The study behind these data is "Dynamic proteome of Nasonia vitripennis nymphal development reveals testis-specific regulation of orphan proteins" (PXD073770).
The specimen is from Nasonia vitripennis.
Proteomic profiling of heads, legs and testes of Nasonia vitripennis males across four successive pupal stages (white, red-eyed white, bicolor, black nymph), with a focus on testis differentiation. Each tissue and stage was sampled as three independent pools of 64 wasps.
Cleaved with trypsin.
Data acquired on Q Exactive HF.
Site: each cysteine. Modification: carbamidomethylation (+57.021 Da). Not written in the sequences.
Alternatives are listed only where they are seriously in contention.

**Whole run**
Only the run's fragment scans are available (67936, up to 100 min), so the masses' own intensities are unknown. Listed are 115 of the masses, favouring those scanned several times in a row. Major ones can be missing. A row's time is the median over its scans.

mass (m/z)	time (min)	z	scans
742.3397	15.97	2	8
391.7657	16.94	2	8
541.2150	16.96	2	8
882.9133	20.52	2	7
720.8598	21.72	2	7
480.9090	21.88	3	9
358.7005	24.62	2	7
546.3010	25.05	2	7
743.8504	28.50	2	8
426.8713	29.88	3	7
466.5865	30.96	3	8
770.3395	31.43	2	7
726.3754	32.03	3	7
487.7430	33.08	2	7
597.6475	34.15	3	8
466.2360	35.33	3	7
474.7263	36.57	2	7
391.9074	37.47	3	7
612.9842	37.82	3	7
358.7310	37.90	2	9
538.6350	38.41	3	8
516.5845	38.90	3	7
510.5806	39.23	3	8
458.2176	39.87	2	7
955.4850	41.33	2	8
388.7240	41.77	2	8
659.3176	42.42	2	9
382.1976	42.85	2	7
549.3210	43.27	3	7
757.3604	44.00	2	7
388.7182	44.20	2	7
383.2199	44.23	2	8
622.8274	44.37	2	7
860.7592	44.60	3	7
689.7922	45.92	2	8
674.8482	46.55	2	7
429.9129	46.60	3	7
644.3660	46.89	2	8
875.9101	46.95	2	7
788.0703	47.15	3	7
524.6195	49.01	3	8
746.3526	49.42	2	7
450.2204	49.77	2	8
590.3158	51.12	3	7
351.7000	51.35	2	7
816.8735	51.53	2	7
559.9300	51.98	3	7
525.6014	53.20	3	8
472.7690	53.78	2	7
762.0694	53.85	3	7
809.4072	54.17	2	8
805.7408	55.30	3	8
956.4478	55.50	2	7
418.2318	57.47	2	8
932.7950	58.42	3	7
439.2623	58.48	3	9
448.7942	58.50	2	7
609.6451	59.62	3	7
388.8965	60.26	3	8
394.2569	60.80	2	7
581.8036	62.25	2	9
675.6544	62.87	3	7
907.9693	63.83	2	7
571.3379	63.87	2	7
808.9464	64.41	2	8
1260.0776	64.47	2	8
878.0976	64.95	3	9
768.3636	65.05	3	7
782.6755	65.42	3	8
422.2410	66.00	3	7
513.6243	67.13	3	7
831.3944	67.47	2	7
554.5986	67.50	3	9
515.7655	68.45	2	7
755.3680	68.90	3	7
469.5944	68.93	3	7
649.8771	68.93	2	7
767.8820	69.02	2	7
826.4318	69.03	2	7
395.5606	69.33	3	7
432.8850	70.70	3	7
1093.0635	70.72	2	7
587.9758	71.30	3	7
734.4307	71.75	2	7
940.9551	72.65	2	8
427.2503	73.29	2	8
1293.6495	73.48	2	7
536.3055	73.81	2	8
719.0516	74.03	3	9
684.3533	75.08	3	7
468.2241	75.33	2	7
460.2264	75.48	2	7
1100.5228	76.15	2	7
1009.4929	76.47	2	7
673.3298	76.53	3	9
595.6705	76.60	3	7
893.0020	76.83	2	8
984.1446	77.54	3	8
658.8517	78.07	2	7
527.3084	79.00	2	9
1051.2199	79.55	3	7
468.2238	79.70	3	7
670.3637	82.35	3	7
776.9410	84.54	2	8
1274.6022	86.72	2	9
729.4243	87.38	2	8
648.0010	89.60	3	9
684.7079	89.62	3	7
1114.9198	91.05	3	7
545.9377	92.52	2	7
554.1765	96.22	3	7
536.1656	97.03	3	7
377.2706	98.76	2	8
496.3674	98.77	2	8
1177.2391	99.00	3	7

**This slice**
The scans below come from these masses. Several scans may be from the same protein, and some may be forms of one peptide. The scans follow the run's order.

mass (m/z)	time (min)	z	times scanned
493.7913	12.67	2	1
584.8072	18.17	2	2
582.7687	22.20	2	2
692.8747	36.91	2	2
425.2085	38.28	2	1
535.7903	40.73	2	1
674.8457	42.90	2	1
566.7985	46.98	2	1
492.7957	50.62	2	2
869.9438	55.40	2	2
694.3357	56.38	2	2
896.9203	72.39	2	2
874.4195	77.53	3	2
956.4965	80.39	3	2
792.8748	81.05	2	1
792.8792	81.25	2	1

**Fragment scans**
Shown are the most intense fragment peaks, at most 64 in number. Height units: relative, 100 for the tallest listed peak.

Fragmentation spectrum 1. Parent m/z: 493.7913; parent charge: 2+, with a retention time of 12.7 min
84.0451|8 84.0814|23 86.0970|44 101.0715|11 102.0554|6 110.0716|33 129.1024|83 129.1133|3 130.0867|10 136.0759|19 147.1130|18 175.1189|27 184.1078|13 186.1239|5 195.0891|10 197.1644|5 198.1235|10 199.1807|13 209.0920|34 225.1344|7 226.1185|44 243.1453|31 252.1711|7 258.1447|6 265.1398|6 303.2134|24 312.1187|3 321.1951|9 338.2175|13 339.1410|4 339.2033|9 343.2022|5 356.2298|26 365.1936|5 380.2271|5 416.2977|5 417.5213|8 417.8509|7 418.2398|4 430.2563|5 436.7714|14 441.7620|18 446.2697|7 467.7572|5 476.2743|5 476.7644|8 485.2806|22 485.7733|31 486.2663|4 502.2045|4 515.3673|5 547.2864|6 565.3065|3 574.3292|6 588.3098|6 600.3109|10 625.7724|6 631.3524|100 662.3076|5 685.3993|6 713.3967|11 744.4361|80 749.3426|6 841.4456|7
Sequences that fit:
1) NKLGQTVAR - probable
2) GGKLVNDKR - outside chance
More than one peptide fits the precursor and some of the fragments.
Annotated peaks (first sequence): 84.0451 -> Q-NH3 immonium | 84.0814 -> K-NH3 immonium | 86.0970 -> L/I immonium | 101.0715 -> Q immonium | 129.1133 -> R immonium | 175.1189 -> y1+ | 198.1235 -> b4-H2O++ | 225.1344 -> b2-H2O+ | 226.1185 -> b2-NH3+ | 243.1453 -> b2+ | 338.2175 -> b3-H2O+ | 339.2033 -> b3-NH3+ | 356.2298 -> b3+ | 436.7714 -> y8++ | 446.2697 -> y4+ | 485.2806 -> parent-NH3++ | 574.3292 -> y5+ | 631.3524 -> y6+ | 744.4361 -> y7+
Probable co-eluting peptide: IIHGSGYSDEDKR (3+, m/z 492.91): 303.2134 -> y2+ | 418.2398 -> y3+ | 547.2864 -> y4+ | 565.3065 -> b6+ | 662.3076 -> y5+ | 749.3426 -> y6+

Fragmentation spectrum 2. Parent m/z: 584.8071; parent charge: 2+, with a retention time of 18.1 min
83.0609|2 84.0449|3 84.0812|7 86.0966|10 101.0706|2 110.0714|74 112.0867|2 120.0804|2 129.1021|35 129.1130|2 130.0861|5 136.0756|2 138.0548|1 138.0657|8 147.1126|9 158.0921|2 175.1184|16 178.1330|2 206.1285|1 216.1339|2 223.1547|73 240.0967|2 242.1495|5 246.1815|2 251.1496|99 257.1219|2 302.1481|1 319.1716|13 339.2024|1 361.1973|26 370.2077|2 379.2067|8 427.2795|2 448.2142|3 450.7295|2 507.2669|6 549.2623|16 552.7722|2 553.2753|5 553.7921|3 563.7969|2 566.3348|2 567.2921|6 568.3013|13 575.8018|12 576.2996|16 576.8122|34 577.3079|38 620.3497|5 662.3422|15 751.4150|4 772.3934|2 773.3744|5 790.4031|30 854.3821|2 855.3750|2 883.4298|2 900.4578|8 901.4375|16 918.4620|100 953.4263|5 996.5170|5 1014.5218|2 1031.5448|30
Sequences that fit:
1) HLQQLTESGR - secure
Annotated peaks: 84.0449 -> E-H2O immonium | 86.0966 -> L/I immonium | 101.0706 -> Q immonium | 110.0714 -> H immonium | 112.0867 -> R-NH3 immonium | 129.1130 -> R immonium | 158.0921 -> y1-NH3+ | 175.1184 -> y1+ | 223.1547 -> a2+ | 242.1495 -> int. LQ | 251.1496 -> b2+ | 257.1219 -> int. QQ | 302.1481 -> y3-NH3+ | 319.1716 -> y3+ | 370.2077 -> int. LQQ | 379.2067 -> b3+ | 448.2142 -> y4+ | 450.7295 -> y8-H2O++ | 507.2669 -> b4+ | 549.2623 -> y5+ | 575.8018 -> parent-H2O++ | 576.2996 -> parent-H2O++ isotope | 620.3497 -> b5+ | 662.3422 -> y6+ | 772.3934 -> y7-H2O+ | 773.3744 -> y7-NH3+ | 790.4031 -> y7+ | 900.4578 -> y8-H2O+ | 901.4375 -> y8-NH3+ | 918.4620 -> y8+ | 1014.5218 -> y9-NH3+ | 1031.5448 -> y9+

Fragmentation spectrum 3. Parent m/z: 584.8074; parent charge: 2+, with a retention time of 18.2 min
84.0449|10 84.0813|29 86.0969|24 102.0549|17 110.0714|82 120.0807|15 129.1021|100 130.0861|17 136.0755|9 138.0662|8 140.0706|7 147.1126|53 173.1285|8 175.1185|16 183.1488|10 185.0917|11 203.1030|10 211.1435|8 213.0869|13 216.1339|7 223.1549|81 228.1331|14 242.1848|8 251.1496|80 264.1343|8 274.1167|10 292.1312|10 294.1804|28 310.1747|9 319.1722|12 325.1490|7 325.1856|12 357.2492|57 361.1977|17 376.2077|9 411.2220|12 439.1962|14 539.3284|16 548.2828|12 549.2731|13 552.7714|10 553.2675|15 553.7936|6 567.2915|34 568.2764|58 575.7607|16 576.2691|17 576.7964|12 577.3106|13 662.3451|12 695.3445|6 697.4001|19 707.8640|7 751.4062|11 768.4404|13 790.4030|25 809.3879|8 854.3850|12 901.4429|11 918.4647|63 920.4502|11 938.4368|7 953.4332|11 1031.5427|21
The same precursor as scan 2 and at about the same time. Recurring here: that scan's b2+, y1+, y3+, y6+, y7+, y8+ and y9+.
Sequences that fit:
1) HLQQLTESGR - secure
Annotated peaks: 84.0449 -> E-H2O immonium | 86.0969 -> L/I immonium | 102.0549 -> E immonium | 110.0714 -> H immonium | 175.1185 -> y1+ | 223.1549 -> a2+ | 251.1496 -> b2+ | 319.1722 -> y3+ | 361.1977 -> b6++ | 662.3451 -> y6+ | 790.4030 -> y7+ | 901.4429 -> y8-NH3+ | 918.4647 -> y8+ | 920.4502 -> b8-NH3+ | 1031.5427 -> y9+

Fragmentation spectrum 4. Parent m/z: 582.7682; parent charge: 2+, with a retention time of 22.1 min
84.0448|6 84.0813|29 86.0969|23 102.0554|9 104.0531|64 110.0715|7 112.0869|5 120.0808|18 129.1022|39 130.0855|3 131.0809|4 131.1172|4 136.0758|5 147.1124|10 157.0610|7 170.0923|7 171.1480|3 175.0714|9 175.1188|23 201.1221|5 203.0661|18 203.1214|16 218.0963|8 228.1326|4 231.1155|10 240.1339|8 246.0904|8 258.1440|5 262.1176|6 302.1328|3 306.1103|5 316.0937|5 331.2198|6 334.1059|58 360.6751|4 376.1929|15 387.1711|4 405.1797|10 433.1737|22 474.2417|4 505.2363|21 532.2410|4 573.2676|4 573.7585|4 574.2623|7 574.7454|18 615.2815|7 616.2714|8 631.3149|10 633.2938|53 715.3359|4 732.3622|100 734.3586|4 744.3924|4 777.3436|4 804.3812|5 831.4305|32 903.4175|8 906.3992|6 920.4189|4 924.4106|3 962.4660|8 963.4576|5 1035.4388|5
Sequences that fit:
1) SDMVVQESNR - secure
Annotated peaks: 84.0448 -> E-H2O immonium | 102.0554 -> E immonium | 104.0531 -> M immonium | 112.0869 -> R-NH3 immonium | 175.0714 -> a2+ | 175.1188 -> y1+ | 203.0661 -> b2+ | 203.1214 -> int. MV-CO | 228.1326 -> int. VQ | 231.1155 -> int. MV | 306.1103 -> a3+ | 316.0937 -> b3-H2O+ | 334.1059 -> b3+ | 376.1929 -> y3+ | 405.1797 -> a4+ | 433.1737 -> b4+ | 505.2363 -> y4+ | 532.2410 -> b5+ | 573.7585 -> parent-H2O++ | 615.2815 -> y5-H2O+ | 616.2714 -> y5-NH3+ | 633.2938 -> y5+ | 715.3359 -> y6-NH3+ | 732.3622 -> y6+ | 831.4305 -> y7+ | 962.4660 -> y8+

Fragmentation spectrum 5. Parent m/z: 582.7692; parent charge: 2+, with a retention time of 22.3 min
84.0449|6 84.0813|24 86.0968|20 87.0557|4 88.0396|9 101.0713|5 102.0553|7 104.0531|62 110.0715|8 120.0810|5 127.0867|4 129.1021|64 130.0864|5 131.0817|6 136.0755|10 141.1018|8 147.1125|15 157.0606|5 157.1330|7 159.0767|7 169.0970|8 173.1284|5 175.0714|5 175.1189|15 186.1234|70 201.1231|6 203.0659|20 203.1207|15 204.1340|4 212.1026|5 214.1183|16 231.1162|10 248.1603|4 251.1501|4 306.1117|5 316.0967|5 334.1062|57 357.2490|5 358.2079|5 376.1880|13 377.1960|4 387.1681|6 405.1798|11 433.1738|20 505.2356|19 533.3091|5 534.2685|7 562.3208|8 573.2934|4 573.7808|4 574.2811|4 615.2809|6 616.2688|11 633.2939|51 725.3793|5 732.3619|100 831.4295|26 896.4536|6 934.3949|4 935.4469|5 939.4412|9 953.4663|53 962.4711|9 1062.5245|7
Same precursor as scan 4 and at about the same time. Recurring here: scan 4's b3+, b4+, y1+, y4+, y5+, y6+, y7+ and y8+.
Sequences that fit:
1) SDMVVQESNR - secure
Annotated peaks: 84.0449 -> E-H2O immonium | 87.0557 -> N immonium | 88.0396 -> D immonium | 101.0713 -> Q immonium | 102.0553 -> E immonium | 104.0531 -> M immonium | 175.0714 -> a2+ | 175.1189 -> y1+ | 203.0659 -> b2+ | 203.1207 -> int. MV-CO | 231.1162 -> int. MV | 306.1117 -> a3+ | 316.0967 -> b3-H2O+ | 334.1062 -> b3+ | 405.1798 -> a4+ | 433.1738 -> b4+ | 505.2356 -> y4+ | 615.2809 -> y5-H2O+ | 616.2688 -> y5-NH3+ | 633.2939 -> y5+ | 732.3619 -> y6+ | 831.4295 -> y7+ | 962.4711 -> y8+

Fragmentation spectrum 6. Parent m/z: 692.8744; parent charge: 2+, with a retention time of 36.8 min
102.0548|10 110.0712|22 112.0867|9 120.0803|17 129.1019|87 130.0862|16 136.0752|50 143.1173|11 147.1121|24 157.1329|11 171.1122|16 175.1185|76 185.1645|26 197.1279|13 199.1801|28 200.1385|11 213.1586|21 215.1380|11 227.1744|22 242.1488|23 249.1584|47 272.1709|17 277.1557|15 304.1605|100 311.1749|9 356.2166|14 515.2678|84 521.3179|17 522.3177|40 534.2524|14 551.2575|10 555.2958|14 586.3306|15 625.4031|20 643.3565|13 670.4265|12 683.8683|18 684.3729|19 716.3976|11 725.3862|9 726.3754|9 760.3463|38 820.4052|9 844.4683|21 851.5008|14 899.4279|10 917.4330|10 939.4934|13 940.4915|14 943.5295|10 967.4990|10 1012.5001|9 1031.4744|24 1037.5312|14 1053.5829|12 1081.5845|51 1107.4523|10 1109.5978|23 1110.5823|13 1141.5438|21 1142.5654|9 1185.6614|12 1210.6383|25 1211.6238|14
Sequences that fit:
1) ILELRPETEER - secure
Annotated peaks: 102.0548 -> E immonium | 112.0867 -> R-NH3 immonium | 175.1185 -> y1+ | 199.1801 -> a2+ | 227.1744 -> b2+ | 304.1605 -> y2+ | 356.2166 -> b3+ | 515.2678 -> y8++ | 534.2524 -> y4+ | 625.4031 -> b5+ | 683.8683 -> parent-H2O++ | 684.3729 -> parent-H2O++ isotope | 760.3463 -> y6+ | 851.5008 -> b7+ | 899.4279 -> y7-NH3+ | 1012.5001 -> y8-NH3+ | 1081.5845 -> b9+ | 1141.5438 -> y9-NH3+ | 1210.6383 -> b10+

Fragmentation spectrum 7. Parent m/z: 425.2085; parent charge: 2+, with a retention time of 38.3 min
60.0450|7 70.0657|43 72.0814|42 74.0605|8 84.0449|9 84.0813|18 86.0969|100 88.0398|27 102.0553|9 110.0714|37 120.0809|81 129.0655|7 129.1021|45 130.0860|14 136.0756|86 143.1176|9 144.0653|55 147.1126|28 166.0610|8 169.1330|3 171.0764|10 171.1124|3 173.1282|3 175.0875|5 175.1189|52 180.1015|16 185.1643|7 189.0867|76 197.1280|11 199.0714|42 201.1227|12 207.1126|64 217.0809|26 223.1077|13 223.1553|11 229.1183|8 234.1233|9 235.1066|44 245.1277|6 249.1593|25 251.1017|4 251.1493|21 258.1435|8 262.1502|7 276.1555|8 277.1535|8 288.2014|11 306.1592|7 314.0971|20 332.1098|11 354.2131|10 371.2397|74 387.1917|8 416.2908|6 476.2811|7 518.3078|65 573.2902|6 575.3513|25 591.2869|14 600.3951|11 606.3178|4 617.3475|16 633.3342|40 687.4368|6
Sequences that fit:
1) DTDFPVR - probable
Annotated peaks: 70.0657 -> P immonium | 72.0814 -> V immonium | 74.0605 -> T immonium | 88.0398 -> a1+ | 120.0809 -> F immonium | 169.1330 -> int. PV-CO | 175.1189 -> y1+ | 189.0867 -> a2+ | 197.1280 -> int. PV | 199.0714 -> b2-H2O+ | 217.0809 -> b2+ | 245.1277 -> int. FP | 314.0971 -> b3-H2O+ | 332.1098 -> b3+ | 354.2131 -> y3-NH3+ | 371.2397 -> y3+ | 518.3078 -> y4+ | 633.3342 -> y5+

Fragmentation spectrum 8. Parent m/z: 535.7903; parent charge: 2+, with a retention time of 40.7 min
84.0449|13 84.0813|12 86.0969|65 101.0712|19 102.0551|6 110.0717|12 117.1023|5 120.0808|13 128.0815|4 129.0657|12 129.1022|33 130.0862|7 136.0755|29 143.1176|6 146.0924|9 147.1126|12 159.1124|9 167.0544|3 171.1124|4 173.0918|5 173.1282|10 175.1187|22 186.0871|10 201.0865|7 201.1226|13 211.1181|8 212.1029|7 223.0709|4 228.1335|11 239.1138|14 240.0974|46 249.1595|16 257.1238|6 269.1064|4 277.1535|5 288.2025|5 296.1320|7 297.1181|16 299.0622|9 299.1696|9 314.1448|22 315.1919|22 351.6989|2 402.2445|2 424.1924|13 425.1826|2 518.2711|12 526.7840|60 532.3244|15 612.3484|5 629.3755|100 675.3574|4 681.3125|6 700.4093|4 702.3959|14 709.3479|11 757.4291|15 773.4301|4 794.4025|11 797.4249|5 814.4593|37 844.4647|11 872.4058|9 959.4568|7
Sequences that fit:
1) QQGQPPFLR - secure
Annotated peaks: 84.0449 -> Q-NH3 immonium | 86.0969 -> L/I immonium | 101.0712 -> a1+ | 120.0808 -> F immonium | 175.1187 -> y1+ | 186.0871 -> int. QG | 239.1138 -> b2-H2O+ | 240.0974 -> b2-NH3+ | 257.1238 -> b2+ | 288.2025 -> y2+ | 296.1320 -> b3-H2O+ | 297.1181 -> b3-NH3+ | 314.1448 -> b3+ | 315.1919 -> y5++ | 424.1924 -> b4-H2O+ | 526.7840 -> parent-H2O++ | 532.3244 -> y4+ | 612.3484 -> y5-NH3+ | 629.3755 -> y5+ | 757.4291 -> y6+ | 797.4249 -> y7-NH3+ | 814.4593 -> y7+

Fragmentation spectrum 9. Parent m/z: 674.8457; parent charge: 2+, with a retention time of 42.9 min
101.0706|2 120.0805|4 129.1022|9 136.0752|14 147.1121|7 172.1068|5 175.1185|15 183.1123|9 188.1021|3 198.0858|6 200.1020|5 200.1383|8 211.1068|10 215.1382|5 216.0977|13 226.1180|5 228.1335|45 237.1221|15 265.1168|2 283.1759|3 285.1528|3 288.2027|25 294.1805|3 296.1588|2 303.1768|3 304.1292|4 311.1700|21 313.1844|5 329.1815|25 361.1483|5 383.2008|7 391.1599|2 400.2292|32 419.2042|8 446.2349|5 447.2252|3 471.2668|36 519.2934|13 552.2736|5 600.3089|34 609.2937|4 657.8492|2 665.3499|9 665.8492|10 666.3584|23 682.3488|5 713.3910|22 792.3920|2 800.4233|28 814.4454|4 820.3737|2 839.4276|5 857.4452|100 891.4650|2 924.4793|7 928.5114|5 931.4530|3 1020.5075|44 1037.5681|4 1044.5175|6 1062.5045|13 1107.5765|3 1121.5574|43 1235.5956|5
Sequences that fit:
1) INTYGSLEAPGAR - secure
Annotated peaks: 136.0752 -> Y immonium | 175.1185 -> y1+ | 188.1021 -> int. NT-CO | 198.0858 -> int. NT-H2O | 200.1383 -> a2+ | 211.1068 -> b2-NH3+ | 216.0977 -> int. NT | 226.1180 -> int. APG | 228.1335 -> b2+ | 237.1221 -> int. TY-CO | 265.1168 -> int. TY | 303.1768 -> y3+ | 311.1700 -> b3-H2O+ | 329.1815 -> b3+ | 383.2008 -> y4-NH3+ | 400.2292 -> y4+ | 471.2668 -> y5+ | 552.2736 -> y11-H2O++ | 600.3089 -> y6+ | 609.2937 -> y12-H2O++ | 713.3910 -> y7+ | 800.4233 -> y8+ | 839.4276 -> y9-H2O+ | 857.4452 -> y9+ | 931.4530 -> b9-H2O+ | 1020.5075 -> y10+ | 1121.5574 -> y11+ | 1235.5956 -> y12+

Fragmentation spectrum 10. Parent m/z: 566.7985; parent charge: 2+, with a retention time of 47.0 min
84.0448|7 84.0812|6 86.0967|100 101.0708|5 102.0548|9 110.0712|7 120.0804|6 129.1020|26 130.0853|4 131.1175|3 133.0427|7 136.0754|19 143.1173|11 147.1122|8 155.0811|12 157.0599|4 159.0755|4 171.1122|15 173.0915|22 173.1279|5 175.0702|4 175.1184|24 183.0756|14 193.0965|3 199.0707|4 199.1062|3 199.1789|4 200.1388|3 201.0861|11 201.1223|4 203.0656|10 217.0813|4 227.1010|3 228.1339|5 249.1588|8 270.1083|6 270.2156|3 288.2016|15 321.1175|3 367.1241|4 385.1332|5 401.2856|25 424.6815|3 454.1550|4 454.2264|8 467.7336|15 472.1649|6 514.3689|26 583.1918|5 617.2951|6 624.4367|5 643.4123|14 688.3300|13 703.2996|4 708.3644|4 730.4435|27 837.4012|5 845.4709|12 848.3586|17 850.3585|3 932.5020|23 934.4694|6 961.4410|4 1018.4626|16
Sequences that fit:
1) EASDSEILLR - secure
Annotated peaks: 84.0448 -> E-H2O immonium | 86.0967 -> L/I immonium | 102.0548 -> a1+ | 159.0755 -> int. AS | 173.0915 -> a2+ | 175.0702 -> int. SD-CO | 175.1184 -> y1+ | 183.0756 -> b2-H2O+ | 199.0707 -> int. SE-H2O | 201.0861 -> b2+ | 203.0656 -> int. SD | 217.0813 -> int. SE | 270.1083 -> b3-H2O+ | 288.2016 -> y2+ | 385.1332 -> b4-H2O+ | 401.2856 -> y3+ | 472.1649 -> b5-H2O+ | 514.3689 -> y4+ | 643.4123 -> y5+ | 730.4435 -> y6+ | 845.4709 -> y7+ | 932.5020 -> y8+
Probable co-eluting peptide: IGLCAYSGYK (2+, m/z 566.28): 147.1122 -> y1+ | 171.1122 -> b2+ | 454.2264 -> y4+ | 617.2951 -> y5+ | 688.3300 -> y6+ | 848.3586 -> y7+ | 961.4410 -> y8+ | 1018.4626 -> y9+

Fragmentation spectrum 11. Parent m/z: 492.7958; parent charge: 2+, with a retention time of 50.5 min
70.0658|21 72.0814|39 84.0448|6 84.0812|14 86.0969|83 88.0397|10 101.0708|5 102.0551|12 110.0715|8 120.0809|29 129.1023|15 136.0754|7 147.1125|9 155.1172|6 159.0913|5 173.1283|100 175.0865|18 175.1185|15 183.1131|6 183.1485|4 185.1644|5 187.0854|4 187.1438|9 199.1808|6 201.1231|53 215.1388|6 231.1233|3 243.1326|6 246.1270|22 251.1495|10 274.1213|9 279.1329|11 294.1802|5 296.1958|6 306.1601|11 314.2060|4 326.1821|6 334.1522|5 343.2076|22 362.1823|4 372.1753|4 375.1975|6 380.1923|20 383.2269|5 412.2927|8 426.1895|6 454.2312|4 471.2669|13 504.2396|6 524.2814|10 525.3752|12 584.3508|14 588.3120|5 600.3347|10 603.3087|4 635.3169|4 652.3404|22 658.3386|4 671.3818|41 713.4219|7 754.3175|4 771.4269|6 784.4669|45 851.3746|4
Sequences that fit:
1) SILSLQPAR - secure
Annotated peaks: 70.0658 -> P immonium | 84.0448 -> Q-NH3 immonium | 86.0969 -> L/I immonium | 101.0708 -> Q immonium | 173.1283 -> a2+ | 175.1185 -> y1+ | 183.1131 -> b2-H2O+ | 201.1231 -> b2+ | 296.1958 -> b3-H2O+ | 314.2060 -> b3+ | 326.1821 -> y3-NH3+ | 343.2076 -> y3+ | 383.2269 -> b4-H2O+ | 471.2669 -> y4+ | 584.3508 -> y5+ | 671.3818 -> y6+ | 784.4669 -> y7+

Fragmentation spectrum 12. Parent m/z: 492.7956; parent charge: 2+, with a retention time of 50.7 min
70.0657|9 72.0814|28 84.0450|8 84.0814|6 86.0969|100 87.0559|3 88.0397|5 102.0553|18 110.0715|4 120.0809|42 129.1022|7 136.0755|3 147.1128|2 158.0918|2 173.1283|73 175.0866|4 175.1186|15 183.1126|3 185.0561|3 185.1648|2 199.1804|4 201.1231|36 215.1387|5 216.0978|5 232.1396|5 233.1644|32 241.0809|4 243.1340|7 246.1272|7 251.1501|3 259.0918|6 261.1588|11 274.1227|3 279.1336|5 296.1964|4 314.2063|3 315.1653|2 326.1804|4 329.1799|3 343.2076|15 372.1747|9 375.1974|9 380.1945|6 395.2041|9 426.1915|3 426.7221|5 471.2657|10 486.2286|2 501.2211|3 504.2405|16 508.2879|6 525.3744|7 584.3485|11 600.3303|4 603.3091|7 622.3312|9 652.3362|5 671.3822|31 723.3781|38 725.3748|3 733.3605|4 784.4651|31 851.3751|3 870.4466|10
The same precursor as scan 11 and at about the same time. Recurring here: scan 11's b2+, b3+, y1+, y3+, y4+, y5+, y6+ and y7+.
Sequences that fit:
1) SILSLQPAR - secure
Annotated peaks: 70.0657 -> P immonium | 84.0450 -> Q-NH3 immonium | 86.0969 -> L/I immonium | 158.0918 -> y1-NH3+ | 173.1283 -> a2+ | 175.1186 -> y1+ | 183.1126 -> b2-H2O+ | 201.1231 -> b2+ | 296.1964 -> b3-H2O+ | 314.2063 -> b3+ | 326.1804 -> y3-NH3+ | 329.1799 -> int. SLQ | 343.2076 -> y3+ | 471.2657 -> y4+ | 584.3485 -> y5+ | 671.3822 -> y6+ | 784.4651 -> y7+

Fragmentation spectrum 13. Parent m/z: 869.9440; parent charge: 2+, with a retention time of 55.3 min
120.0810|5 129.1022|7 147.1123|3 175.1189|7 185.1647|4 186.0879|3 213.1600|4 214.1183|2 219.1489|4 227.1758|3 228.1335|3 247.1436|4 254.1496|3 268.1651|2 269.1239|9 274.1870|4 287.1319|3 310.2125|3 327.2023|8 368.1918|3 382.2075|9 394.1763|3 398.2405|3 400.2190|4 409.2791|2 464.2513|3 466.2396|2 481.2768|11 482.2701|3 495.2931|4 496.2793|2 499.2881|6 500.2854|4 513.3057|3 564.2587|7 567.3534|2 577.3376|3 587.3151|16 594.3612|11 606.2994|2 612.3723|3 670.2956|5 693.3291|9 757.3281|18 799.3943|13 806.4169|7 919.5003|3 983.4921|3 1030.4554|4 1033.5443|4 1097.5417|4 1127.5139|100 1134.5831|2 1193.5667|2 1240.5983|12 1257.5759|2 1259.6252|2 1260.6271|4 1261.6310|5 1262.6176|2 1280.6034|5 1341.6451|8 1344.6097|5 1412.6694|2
Sequences that fit:
1) LVNATLPCAPDSPEVR - secure
Annotated peaks: 175.1189 -> y1+ | 185.1647 -> a2+ | 186.0879 -> int. NA | 213.1600 -> b2+ | 214.1183 -> int. VN | 274.1870 -> y2+ | 327.2023 -> b3+ | 398.2405 -> b4+ | 400.2190 -> int. NATL | 481.2768 -> b5-H2O+ | 482.2701 -> y4-H2O+ | 499.2881 -> b5+ | 500.2854 -> y4+ | 564.2587 -> y10++ | 587.3151 -> y5+ | 594.3612 -> b6-H2O+ | 612.3723 -> b6+ | 799.3943 -> y7+ | 1030.4554 -> y9+ | 1127.5139 -> y10+ | 1240.5983 -> y11+ | 1341.6451 -> y12+
Probable co-eluting peptide: VFM[Oxidation]SCNLISGM[Oxidation]YQR (2+, m/z 869.39): 247.1436 -> b2+ | 394.1763 -> b3+ | 466.2396 -> y3+ | 670.2956 -> y5+ | 757.3281 -> y6+ | 983.4921 -> y8+ | 1097.5417 -> y9+ | 1257.5759 -> y10+ | 1344.6097 -> y11+

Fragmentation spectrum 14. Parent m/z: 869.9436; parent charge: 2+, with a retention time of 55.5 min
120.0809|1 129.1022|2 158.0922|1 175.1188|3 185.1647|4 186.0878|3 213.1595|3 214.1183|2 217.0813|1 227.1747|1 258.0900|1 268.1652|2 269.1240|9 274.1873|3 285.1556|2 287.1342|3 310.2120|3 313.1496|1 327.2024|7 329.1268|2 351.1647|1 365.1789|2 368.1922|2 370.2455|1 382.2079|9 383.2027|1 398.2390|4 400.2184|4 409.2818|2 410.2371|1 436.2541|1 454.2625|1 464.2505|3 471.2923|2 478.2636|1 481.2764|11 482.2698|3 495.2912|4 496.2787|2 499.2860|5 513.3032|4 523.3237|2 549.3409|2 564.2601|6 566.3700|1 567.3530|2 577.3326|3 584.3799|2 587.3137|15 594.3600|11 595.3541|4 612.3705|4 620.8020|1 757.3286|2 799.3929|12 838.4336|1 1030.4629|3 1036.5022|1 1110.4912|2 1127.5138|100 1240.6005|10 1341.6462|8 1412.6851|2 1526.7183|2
Same precursor as scan 13 and at about the same time. Shared peaks include that scan's y2+, y5+, y7+, y9+, y10+, y10++, y11+ and y12+.
Sequences that fit:
1) LVNATLPCAPDSPEVR - secure
Annotated peaks: 158.0922 -> y1-NH3+ | 175.1188 -> y1+ | 185.1647 -> a2+ | 186.0878 -> int. NA | 213.1595 -> b2+ | 214.1183 -> int. VN | 258.0900 -> int. PC | 269.1240 -> int. NAT-H2O | 274.1873 -> y2+ | 285.1556 -> int. VNA | 287.1342 -> int. NAT | 327.2024 -> b3+ | 329.1268 -> int. PCA | 370.2455 -> a4+ | 398.2390 -> b4+ | 400.2184 -> int. NATL | 471.2923 -> a5+ | 481.2764 -> b5-H2O+ | 482.2698 -> y4-H2O+ | 499.2860 -> b5+ | 564.2601 -> y10++ | 584.3799 -> a6+ | 587.3137 -> y5+ | 594.3600 -> b6-H2O+ | 612.3705 -> b6+ | 620.8020 -> y11++ | 799.3929 -> y7+ | 1030.4629 -> y9+ | 1110.4912 -> y10-NH3+ | 1127.5138 -> y10+ | 1240.6005 -> y11+ | 1341.6462 -> y12+ | 1412.6851 -> y13+ | 1526.7183 -> y14+

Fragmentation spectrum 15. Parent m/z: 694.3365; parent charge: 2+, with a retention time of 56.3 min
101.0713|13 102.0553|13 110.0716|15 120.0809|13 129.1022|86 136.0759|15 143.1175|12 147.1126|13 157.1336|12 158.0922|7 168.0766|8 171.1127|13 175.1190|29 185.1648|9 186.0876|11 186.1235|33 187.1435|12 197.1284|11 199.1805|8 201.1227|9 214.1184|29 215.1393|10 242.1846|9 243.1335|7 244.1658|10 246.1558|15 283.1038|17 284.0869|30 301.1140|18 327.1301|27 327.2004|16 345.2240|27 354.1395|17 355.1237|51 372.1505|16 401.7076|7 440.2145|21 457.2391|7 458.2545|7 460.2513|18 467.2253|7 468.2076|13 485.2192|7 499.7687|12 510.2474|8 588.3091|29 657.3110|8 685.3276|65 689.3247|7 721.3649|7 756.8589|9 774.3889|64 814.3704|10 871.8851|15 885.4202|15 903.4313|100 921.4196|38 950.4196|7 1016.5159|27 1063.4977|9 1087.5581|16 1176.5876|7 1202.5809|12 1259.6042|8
Sequences that fit:
1) QGDAIEWQDVAR - secure
Annotated peaks: 101.0713 -> a1+ | 102.0553 -> E immonium | 143.1175 -> int. VA-CO | 158.0922 -> a2+ | 168.0766 -> b2-H2O+ | 171.1127 -> int. VA | 175.1190 -> y1+ | 186.0876 -> b2+ | 215.1393 -> int. IE-CO | 243.1335 -> int. IE | 246.1558 -> y2+ | 283.1038 -> b3-H2O+ | 284.0869 -> b3-NH3+ | 301.1140 -> b3+ | 345.2240 -> y3+ | 354.1395 -> b4-H2O+ | 355.1237 -> b4-NH3+ | 372.1505 -> b4+ | 460.2513 -> y4+ | 467.2253 -> b5-H2O+ | 468.2076 -> b5-NH3+ | 588.3091 -> y5+ | 685.3276 -> parent-H2O++ | 774.3889 -> y6+ | 885.4202 -> y7-H2O+ | 903.4313 -> y7+ | 1016.5159 -> y8+ | 1087.5581 -> y9+ | 1202.5809 -> y10+ | 1259.6042 -> y11+

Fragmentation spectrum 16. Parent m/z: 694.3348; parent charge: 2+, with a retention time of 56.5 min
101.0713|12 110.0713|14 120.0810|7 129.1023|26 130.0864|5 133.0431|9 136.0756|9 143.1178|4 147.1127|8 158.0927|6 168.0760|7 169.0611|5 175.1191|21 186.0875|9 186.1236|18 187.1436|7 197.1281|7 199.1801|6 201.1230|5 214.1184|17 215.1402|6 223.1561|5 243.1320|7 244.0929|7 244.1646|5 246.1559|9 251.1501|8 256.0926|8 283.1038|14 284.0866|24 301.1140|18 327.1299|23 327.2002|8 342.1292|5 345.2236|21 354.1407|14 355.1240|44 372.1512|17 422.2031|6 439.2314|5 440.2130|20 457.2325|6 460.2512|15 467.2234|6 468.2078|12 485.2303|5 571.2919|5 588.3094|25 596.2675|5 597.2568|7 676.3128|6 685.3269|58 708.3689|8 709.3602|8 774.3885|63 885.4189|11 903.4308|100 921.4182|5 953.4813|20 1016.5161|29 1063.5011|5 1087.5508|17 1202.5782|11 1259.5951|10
Same precursor as scan 15 and at about the same time. Shared peaks include that scan's y4+, y5+, y6+, y7+, y8+, y9+, y10+ and y11+.
Sequences that fit:
1) QGDAIEWQDVAR - secure
Annotated peaks: 101.0713 -> a1+ | 158.0927 -> a2+ | 168.0760 -> b2-H2O+ | 169.0611 -> b2-NH3+ | 175.1191 -> y1+ | 186.0875 -> b2+ | 215.1402 -> int. IE-CO | 243.1320 -> int. IE | 244.0929 -> int. QD | 246.1559 -> y2+ | 283.1038 -> b3-H2O+ | 284.0866 -> b3-NH3+ | 301.1140 -> b3+ | 345.2236 -> y3+ | 354.1407 -> b4-H2O+ | 355.1240 -> b4-NH3+ | 372.1512 -> b4+ | 460.2512 -> y4+ | 467.2234 -> b5-H2O+ | 468.2078 -> b5-NH3+ | 485.2303 -> b5+ | 588.3094 -> y5+ | 596.2675 -> b6-H2O+ | 597.2568 -> b6-NH3+ | 685.3269 -> parent-H2O++ | 774.3885 -> y6+ | 885.4189 -> y7-H2O+ | 903.4308 -> y7+ | 1016.5161 -> y8+ | 1087.5508 -> y9+ | 1202.5782 -> y10+ | 1259.5951 -> y11+

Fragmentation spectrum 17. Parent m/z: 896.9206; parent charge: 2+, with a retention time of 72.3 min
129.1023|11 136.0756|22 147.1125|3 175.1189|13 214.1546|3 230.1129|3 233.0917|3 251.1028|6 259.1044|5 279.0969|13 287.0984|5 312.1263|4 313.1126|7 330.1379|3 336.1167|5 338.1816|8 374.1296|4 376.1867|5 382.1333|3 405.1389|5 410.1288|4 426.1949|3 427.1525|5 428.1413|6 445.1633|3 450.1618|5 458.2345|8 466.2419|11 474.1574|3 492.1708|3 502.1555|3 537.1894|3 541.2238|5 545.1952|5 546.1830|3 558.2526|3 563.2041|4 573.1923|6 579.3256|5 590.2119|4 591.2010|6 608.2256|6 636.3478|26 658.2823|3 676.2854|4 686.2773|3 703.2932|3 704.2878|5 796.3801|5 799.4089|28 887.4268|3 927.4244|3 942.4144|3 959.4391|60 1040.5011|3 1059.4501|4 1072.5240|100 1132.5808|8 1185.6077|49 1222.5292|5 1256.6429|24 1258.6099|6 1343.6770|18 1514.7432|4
Sequences that fit:
1) YDGNSAILCYGLQYR - secure
Annotated peaks: 136.0756 -> Y immonium | 175.1189 -> y1+ | 251.1028 -> a2+ | 259.1044 -> int. GNS | 279.0969 -> b2+ | 287.0984 -> int. DGN | 330.1379 -> int. GNSA | 336.1167 -> b3+ | 338.1816 -> y2+ | 374.1296 -> int. DGNS | 450.1618 -> b4+ | 466.2419 -> y3+ | 537.1894 -> b5+ | 579.3256 -> y4+ | 591.2010 -> b6-NH3+ | 608.2256 -> b6+ | 636.3478 -> y5+ | 704.2878 -> b7-NH3+ | 799.4089 -> y6+ | 942.4144 -> y7-NH3+ | 959.4391 -> y7+ | 1072.5240 -> y8+ | 1185.6077 -> y9+ | 1256.6429 -> y10+ | 1343.6770 -> y11+ | 1514.7432 -> y13+

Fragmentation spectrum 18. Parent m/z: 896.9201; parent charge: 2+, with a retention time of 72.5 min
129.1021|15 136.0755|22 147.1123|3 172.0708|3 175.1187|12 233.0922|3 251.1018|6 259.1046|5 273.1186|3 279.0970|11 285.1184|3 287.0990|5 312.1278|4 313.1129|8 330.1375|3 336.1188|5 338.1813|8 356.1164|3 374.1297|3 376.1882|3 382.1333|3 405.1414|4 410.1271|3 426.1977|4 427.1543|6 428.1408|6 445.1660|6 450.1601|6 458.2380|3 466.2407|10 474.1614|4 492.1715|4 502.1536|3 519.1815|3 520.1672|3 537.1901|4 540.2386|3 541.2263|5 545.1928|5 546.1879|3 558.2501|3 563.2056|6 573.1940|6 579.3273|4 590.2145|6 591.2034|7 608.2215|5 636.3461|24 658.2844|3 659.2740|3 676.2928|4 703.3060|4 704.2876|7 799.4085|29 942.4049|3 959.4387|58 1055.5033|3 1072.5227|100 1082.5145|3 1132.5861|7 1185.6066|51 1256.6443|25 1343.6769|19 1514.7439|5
The same precursor as scan 17 and at about the same time. Recurring here: scan 17's y5+, y6+, y7+, y8+, y9+, y10+, y11+ and y13+.
Sequences that fit:
1) YDGNSAILCYGLQYR - secure
Annotated peaks: 136.0755 -> Y immonium | 172.0708 -> int. GN | 175.1187 -> y1+ | 251.1018 -> a2+ | 259.1046 -> int. GNS | 273.1186 -> int. NSA | 279.0970 -> b2+ | 287.0990 -> int. DGN | 330.1375 -> int. GNSA | 336.1188 -> b3+ | 338.1813 -> y2+ | 374.1297 -> int. DGNS | 450.1601 -> b4+ | 466.2407 -> y3+ | 519.1815 -> b5-H2O+ | 520.1672 -> b5-NH3+ | 537.1901 -> b5+ | 579.3273 -> y4+ | 590.2145 -> b6-H2O+ | 591.2034 -> b6-NH3+ | 636.3461 -> y5+ | 703.3060 -> b7-H2O+ | 704.2876 -> b7-NH3+ | 799.4085 -> y6+ | 942.4049 -> y7-NH3+ | 959.4387 -> y7+ | 1055.5033 -> y8-NH3+ | 1072.5227 -> y8+ | 1185.6066 -> y9+ | 1256.6443 -> y10+ | 1343.6769 -> y11+ | 1514.7439 -> y13+

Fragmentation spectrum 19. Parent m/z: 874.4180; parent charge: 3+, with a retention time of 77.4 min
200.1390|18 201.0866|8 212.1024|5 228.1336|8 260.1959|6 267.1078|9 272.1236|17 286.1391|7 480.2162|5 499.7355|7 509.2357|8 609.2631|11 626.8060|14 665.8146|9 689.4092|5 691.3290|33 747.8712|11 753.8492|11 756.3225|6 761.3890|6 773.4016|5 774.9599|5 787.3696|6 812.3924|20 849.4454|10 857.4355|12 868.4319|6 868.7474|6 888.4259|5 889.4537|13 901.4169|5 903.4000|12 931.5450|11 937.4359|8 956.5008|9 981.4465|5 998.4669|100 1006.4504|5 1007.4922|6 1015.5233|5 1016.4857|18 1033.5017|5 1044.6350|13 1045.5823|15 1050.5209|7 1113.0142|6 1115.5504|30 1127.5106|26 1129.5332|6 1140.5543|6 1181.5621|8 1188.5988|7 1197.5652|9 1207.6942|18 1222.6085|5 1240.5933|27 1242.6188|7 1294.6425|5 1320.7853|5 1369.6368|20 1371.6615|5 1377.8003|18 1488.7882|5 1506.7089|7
Sequences that fit:
1) NIDHEFFLVHELEPNTSYNFR - secure
Annotated peaks: 200.1390 -> a2+ | 212.1024 -> int. PN | 228.1336 -> b2+ | 267.1078 -> int. HE | 480.2162 -> b4+ | 499.7355 -> y8++ | 509.2357 -> int. HELE | 609.2631 -> b5+ | 626.8060 -> b10++ | 691.3290 -> b11++ | 747.8712 -> b12++ | 753.8492 -> y12++ | 756.3225 -> b6+ | 787.3696 -> y6+ | 812.3924 -> b13++ | 868.7474 -> parent-NH3+++ | 901.4169 -> y7+ | 903.4000 -> b7+ | 981.4465 -> y8-NH3+ | 998.4669 -> y8+ | 1016.4857 -> b8+ | 1115.5504 -> b9+ | 1127.5106 -> y9+ | 1197.5652 -> y19++ | 1240.5933 -> y10+ | 1369.6368 -> y11+ | 1506.7089 -> y12+

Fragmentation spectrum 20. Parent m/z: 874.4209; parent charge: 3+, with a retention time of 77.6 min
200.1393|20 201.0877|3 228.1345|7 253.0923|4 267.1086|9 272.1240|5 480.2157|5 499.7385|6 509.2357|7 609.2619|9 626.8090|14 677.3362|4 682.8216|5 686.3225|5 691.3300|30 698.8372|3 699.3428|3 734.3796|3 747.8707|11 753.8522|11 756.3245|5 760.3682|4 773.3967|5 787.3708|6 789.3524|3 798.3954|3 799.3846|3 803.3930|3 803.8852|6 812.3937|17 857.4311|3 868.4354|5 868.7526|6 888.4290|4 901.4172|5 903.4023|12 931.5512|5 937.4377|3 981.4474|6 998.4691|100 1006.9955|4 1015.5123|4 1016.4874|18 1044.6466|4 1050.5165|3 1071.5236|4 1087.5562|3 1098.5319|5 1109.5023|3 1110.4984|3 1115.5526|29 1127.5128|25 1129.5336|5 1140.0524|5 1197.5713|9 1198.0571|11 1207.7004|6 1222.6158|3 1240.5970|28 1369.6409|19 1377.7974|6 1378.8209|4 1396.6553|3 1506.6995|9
The same precursor as scan 19 and at about the same time. The peaks in common include scan 19's y8+, y8++, y9+, y10+, y11+, y12+, y12++ and y19++.
Sequences that fit:
1) NIDHEFFLVHELEPNTSYNFR - secure
Annotated peaks: 200.1393 -> a2+ | 228.1345 -> b2+ | 253.0923 -> int. DH | 267.1086 -> int. HE | 480.2157 -> b4+ | 499.7385 -> y8++ | 509.2357 -> int. HELE | 609.2619 -> b5+ | 626.8090 -> b10++ | 682.8216 -> b11-NH3++ | 686.3225 -> y5+ | 691.3300 -> b11++ | 747.8707 -> b12++ | 753.8522 -> y12++ | 756.3245 -> b6+ | 760.3682 -> y18+++ | 787.3708 -> y6+ | 803.3930 -> y13++ | 803.8852 -> b13-NH3++ | 812.3937 -> b13++ | 868.7526 -> parent-NH3+++ | 901.4172 -> y7+ | 903.4023 -> b7+ | 981.4474 -> y8-NH3+ | 998.4691 -> y8+ | 1006.9955 -> y16++ | 1016.4874 -> b8+ | 1071.5236 -> y17++ | 1087.5562 -> a9+ | 1098.5319 -> b9-NH3+ | 1109.5023 -> y9-H2O+ | 1110.4984 -> y9-H2O+ isotope | 1115.5526 -> b9+ | 1127.5128 -> y9+ | 1140.0524 -> y18++ | 1197.5713 -> y19++ | 1240.5970 -> y10+ | 1369.6409 -> y11+ | 1506.6995 -> y12+

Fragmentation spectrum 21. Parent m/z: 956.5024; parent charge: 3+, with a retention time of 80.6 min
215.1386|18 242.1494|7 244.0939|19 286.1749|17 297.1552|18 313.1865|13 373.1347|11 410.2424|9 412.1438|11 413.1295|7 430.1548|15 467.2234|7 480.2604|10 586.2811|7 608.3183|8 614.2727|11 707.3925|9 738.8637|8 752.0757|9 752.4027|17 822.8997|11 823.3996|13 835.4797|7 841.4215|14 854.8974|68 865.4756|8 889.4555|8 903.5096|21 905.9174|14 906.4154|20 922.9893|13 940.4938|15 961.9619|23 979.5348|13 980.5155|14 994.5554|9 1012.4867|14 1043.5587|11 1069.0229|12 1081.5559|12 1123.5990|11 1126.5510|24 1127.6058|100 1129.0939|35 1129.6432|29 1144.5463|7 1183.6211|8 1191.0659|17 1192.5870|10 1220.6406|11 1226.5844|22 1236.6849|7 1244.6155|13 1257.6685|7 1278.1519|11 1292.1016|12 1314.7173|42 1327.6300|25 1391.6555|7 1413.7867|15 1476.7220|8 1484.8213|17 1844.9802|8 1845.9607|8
Sequences that fit:
1) AIQDGEPAQLSCLAVGEPKPVVQWFK - probable
Annotated peaks: 297.1552 -> int. PAQ | 313.1865 -> b3+ | 410.2424 -> int. PAQL | 430.1548 -> int. QDGE | 467.2234 -> b5-H2O+ | 480.2604 -> y3+ | 586.2811 -> a6+ | 608.3183 -> y4+ | 614.2727 -> b6+ | 707.3925 -> y5+ | 903.5096 -> y7+ | 922.9893 -> y16++ | 979.5348 -> y17++ | 1043.5587 -> y18++ | 1127.6058 -> y20++ | 1183.6211 -> y21-NH3++ | 1220.6406 -> y22++ | 1278.1519 -> y23++ | 1314.7173 -> y11+ | 1413.7867 -> y12+ | 1484.8213 -> y13+ | 1844.9802 -> y16+
Probable co-eluting peptide: GFPGYM[Oxidation]YTDLATIYER (2+, m/z 956.94): 865.4756 -> y7+ | 1081.5559 -> y9+ | 1244.6155 -> y10+ | 1391.6555 -> y11+

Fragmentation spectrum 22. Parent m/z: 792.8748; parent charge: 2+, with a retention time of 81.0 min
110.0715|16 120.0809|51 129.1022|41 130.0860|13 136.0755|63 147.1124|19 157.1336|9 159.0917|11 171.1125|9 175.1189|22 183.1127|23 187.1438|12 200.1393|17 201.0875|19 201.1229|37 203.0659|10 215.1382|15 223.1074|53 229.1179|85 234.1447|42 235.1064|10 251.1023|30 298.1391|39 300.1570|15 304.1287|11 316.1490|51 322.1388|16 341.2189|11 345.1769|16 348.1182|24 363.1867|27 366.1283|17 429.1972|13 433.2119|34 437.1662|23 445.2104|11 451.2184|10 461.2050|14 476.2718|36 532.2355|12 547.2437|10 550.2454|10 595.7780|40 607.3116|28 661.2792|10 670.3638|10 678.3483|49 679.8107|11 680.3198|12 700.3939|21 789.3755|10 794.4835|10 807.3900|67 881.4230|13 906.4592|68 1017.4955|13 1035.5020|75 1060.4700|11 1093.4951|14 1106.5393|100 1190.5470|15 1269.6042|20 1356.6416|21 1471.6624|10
Sequences that fit:
1) LDSYAEVEAMLESK - secure
Annotated peaks: 129.1022 -> y1-H2O+ | 130.0860 -> y1-NH3+ | 136.0755 -> Y immonium | 147.1124 -> y1+ | 201.0875 -> int. AE | 201.1229 -> a2+ | 203.0659 -> int. DS | 223.1074 -> int. SY-CO | 229.1179 -> b2+ | 234.1447 -> y2+ | 235.1064 -> int. YA | 251.1023 -> int. SY | 298.1391 -> b3-H2O+ | 300.1570 -> int. AEV | 304.1287 -> int. SYA-H2O | 316.1490 -> b3+ | 322.1388 -> int. SYA | 345.1769 -> y3-H2O+ | 348.1182 -> int. DSY-H2O | 363.1867 -> y3+ | 366.1283 -> int. DSY | 429.1972 -> int. AEVE | 437.1662 -> int. DSYA | 445.2104 -> int. EAML | 461.2050 -> b4-H2O+ | 476.2718 -> y4+ | 532.2355 -> b5-H2O+ | 550.2454 -> b5+ | 607.3116 -> y5+ | 661.2792 -> b6-H2O+ | 678.3483 -> y6+ | 789.3755 -> y7-H2O+ | 807.3900 -> y7+ | 906.4592 -> y8+ | 1017.4955 -> y9-H2O+ | 1035.5020 -> y9+ | 1106.5393 -> y10+ | 1269.6042 -> y11+ | 1356.6416 -> y12+ | 1471.6624 -> y13+

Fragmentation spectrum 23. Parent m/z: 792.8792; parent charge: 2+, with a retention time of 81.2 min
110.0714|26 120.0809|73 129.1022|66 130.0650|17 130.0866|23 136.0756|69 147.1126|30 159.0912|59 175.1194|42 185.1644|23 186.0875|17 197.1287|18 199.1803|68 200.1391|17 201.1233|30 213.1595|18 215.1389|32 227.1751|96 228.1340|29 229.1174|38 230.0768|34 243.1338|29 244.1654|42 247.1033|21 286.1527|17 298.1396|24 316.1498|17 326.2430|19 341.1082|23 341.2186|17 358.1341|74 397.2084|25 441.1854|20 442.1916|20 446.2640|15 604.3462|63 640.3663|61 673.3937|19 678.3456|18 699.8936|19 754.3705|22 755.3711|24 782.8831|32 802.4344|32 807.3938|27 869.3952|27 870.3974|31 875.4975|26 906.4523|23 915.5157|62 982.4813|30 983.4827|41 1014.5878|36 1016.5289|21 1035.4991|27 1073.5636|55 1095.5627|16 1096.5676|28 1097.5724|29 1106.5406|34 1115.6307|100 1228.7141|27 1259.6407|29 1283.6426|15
The same precursor as scan 22 and at about the same time. Shared peaks include that scan's b2+, b3+, y1+, y6+, y7+, y8+, y9+ and y10+.
Sequences that fit:
1) LDSYAEVEAMLESK - secure
Annotated peaks: 129.1022 -> y1-H2O+ | 130.0866 -> y1-NH3+ | 136.0756 -> Y immonium | 147.1126 -> y1+ | 201.1233 -> a2+ | 229.1174 -> b2+ | 298.1396 -> b3-H2O+ | 316.1498 -> b3+ | 678.3456 -> y6+ | 807.3938 -> y7+ | 906.4523 -> y8+ | 1035.4991 -> y9+ | 1106.5406 -> y10+
Probable co-eluting peptide: IIVWGYNVPAEVPK (2+, m/z 792.95): 227.1751 -> b2+ | 244.1654 -> y2+ | 326.2430 -> b3+ | 640.3663 -> y6+ | 1073.5636 -> y10+ | 1259.6407 -> y11+

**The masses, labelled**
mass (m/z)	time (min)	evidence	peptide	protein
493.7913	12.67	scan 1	NKLGQTVAR	Obscurin (A0A7M7QAM3)
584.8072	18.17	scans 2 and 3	HLQQLTESGR	Obscurin (A0A7M7QAM3)
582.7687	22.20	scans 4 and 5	SDMVVQESNR	Obscurin (A0A7M7QAM3)
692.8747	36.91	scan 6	ILELRPETEER	Obscurin (A0A7M7QAM3)
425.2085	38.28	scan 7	DTDFPVR	Obscurin (A0A7M7QAM3)
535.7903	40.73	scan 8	QQGQPPFLR	Obscurin (A0A7M7QAM3)
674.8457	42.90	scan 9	INTYGSLEAPGAR	Obscurin (A0A7M7QAM3)
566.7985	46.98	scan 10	EASDSEILLR	Obscurin (A0A7M7QAM3)
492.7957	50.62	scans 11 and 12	SILSLQPAR	Obscurin (A0A7M7QAM3)
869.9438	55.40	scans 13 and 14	LVNATLPCAPDSPEVR	Obscurin (A0A7M7QAM3)
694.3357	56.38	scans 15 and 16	QGDAIEWQDVAR	Obscurin (A0A7M7QAM3)
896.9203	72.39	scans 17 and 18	YDGNSAILCYGLQYR	Obscurin (A0A7M7QAM3)
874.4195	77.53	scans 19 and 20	NIDHEFFLVHELEPNTSYNFR	Obscurin (A0A7M7QAM3)
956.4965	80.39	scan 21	AIQDGEPAQLSCLAVGEPKPVVQWFK	Obscurin (A0A7M7QAM3)
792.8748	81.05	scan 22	LDSYAEVEAMLESK	Obscurin (A0A7M7QAM3)
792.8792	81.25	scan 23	LDSYAEVEAMLESK	Obscurin (A0A7M7QAM3)

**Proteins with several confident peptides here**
- Scans 1, 2, 3, 4, 5, 6, 7, 8, 9, 10, 11, 12, 13, 14, 15, 16, 17, 18, 19, 20, 21, 22 and 23: 15 peptides of Obscurin (A0A7M7QAM3). These scans cover residues 5129-5135, 5188-5200, 5210-5232, 5239-5274, 5285-5293, 5306-5314, 5317-5342, 5348-5395, 5434-5443 and 5507-5517 of its 5796 residues.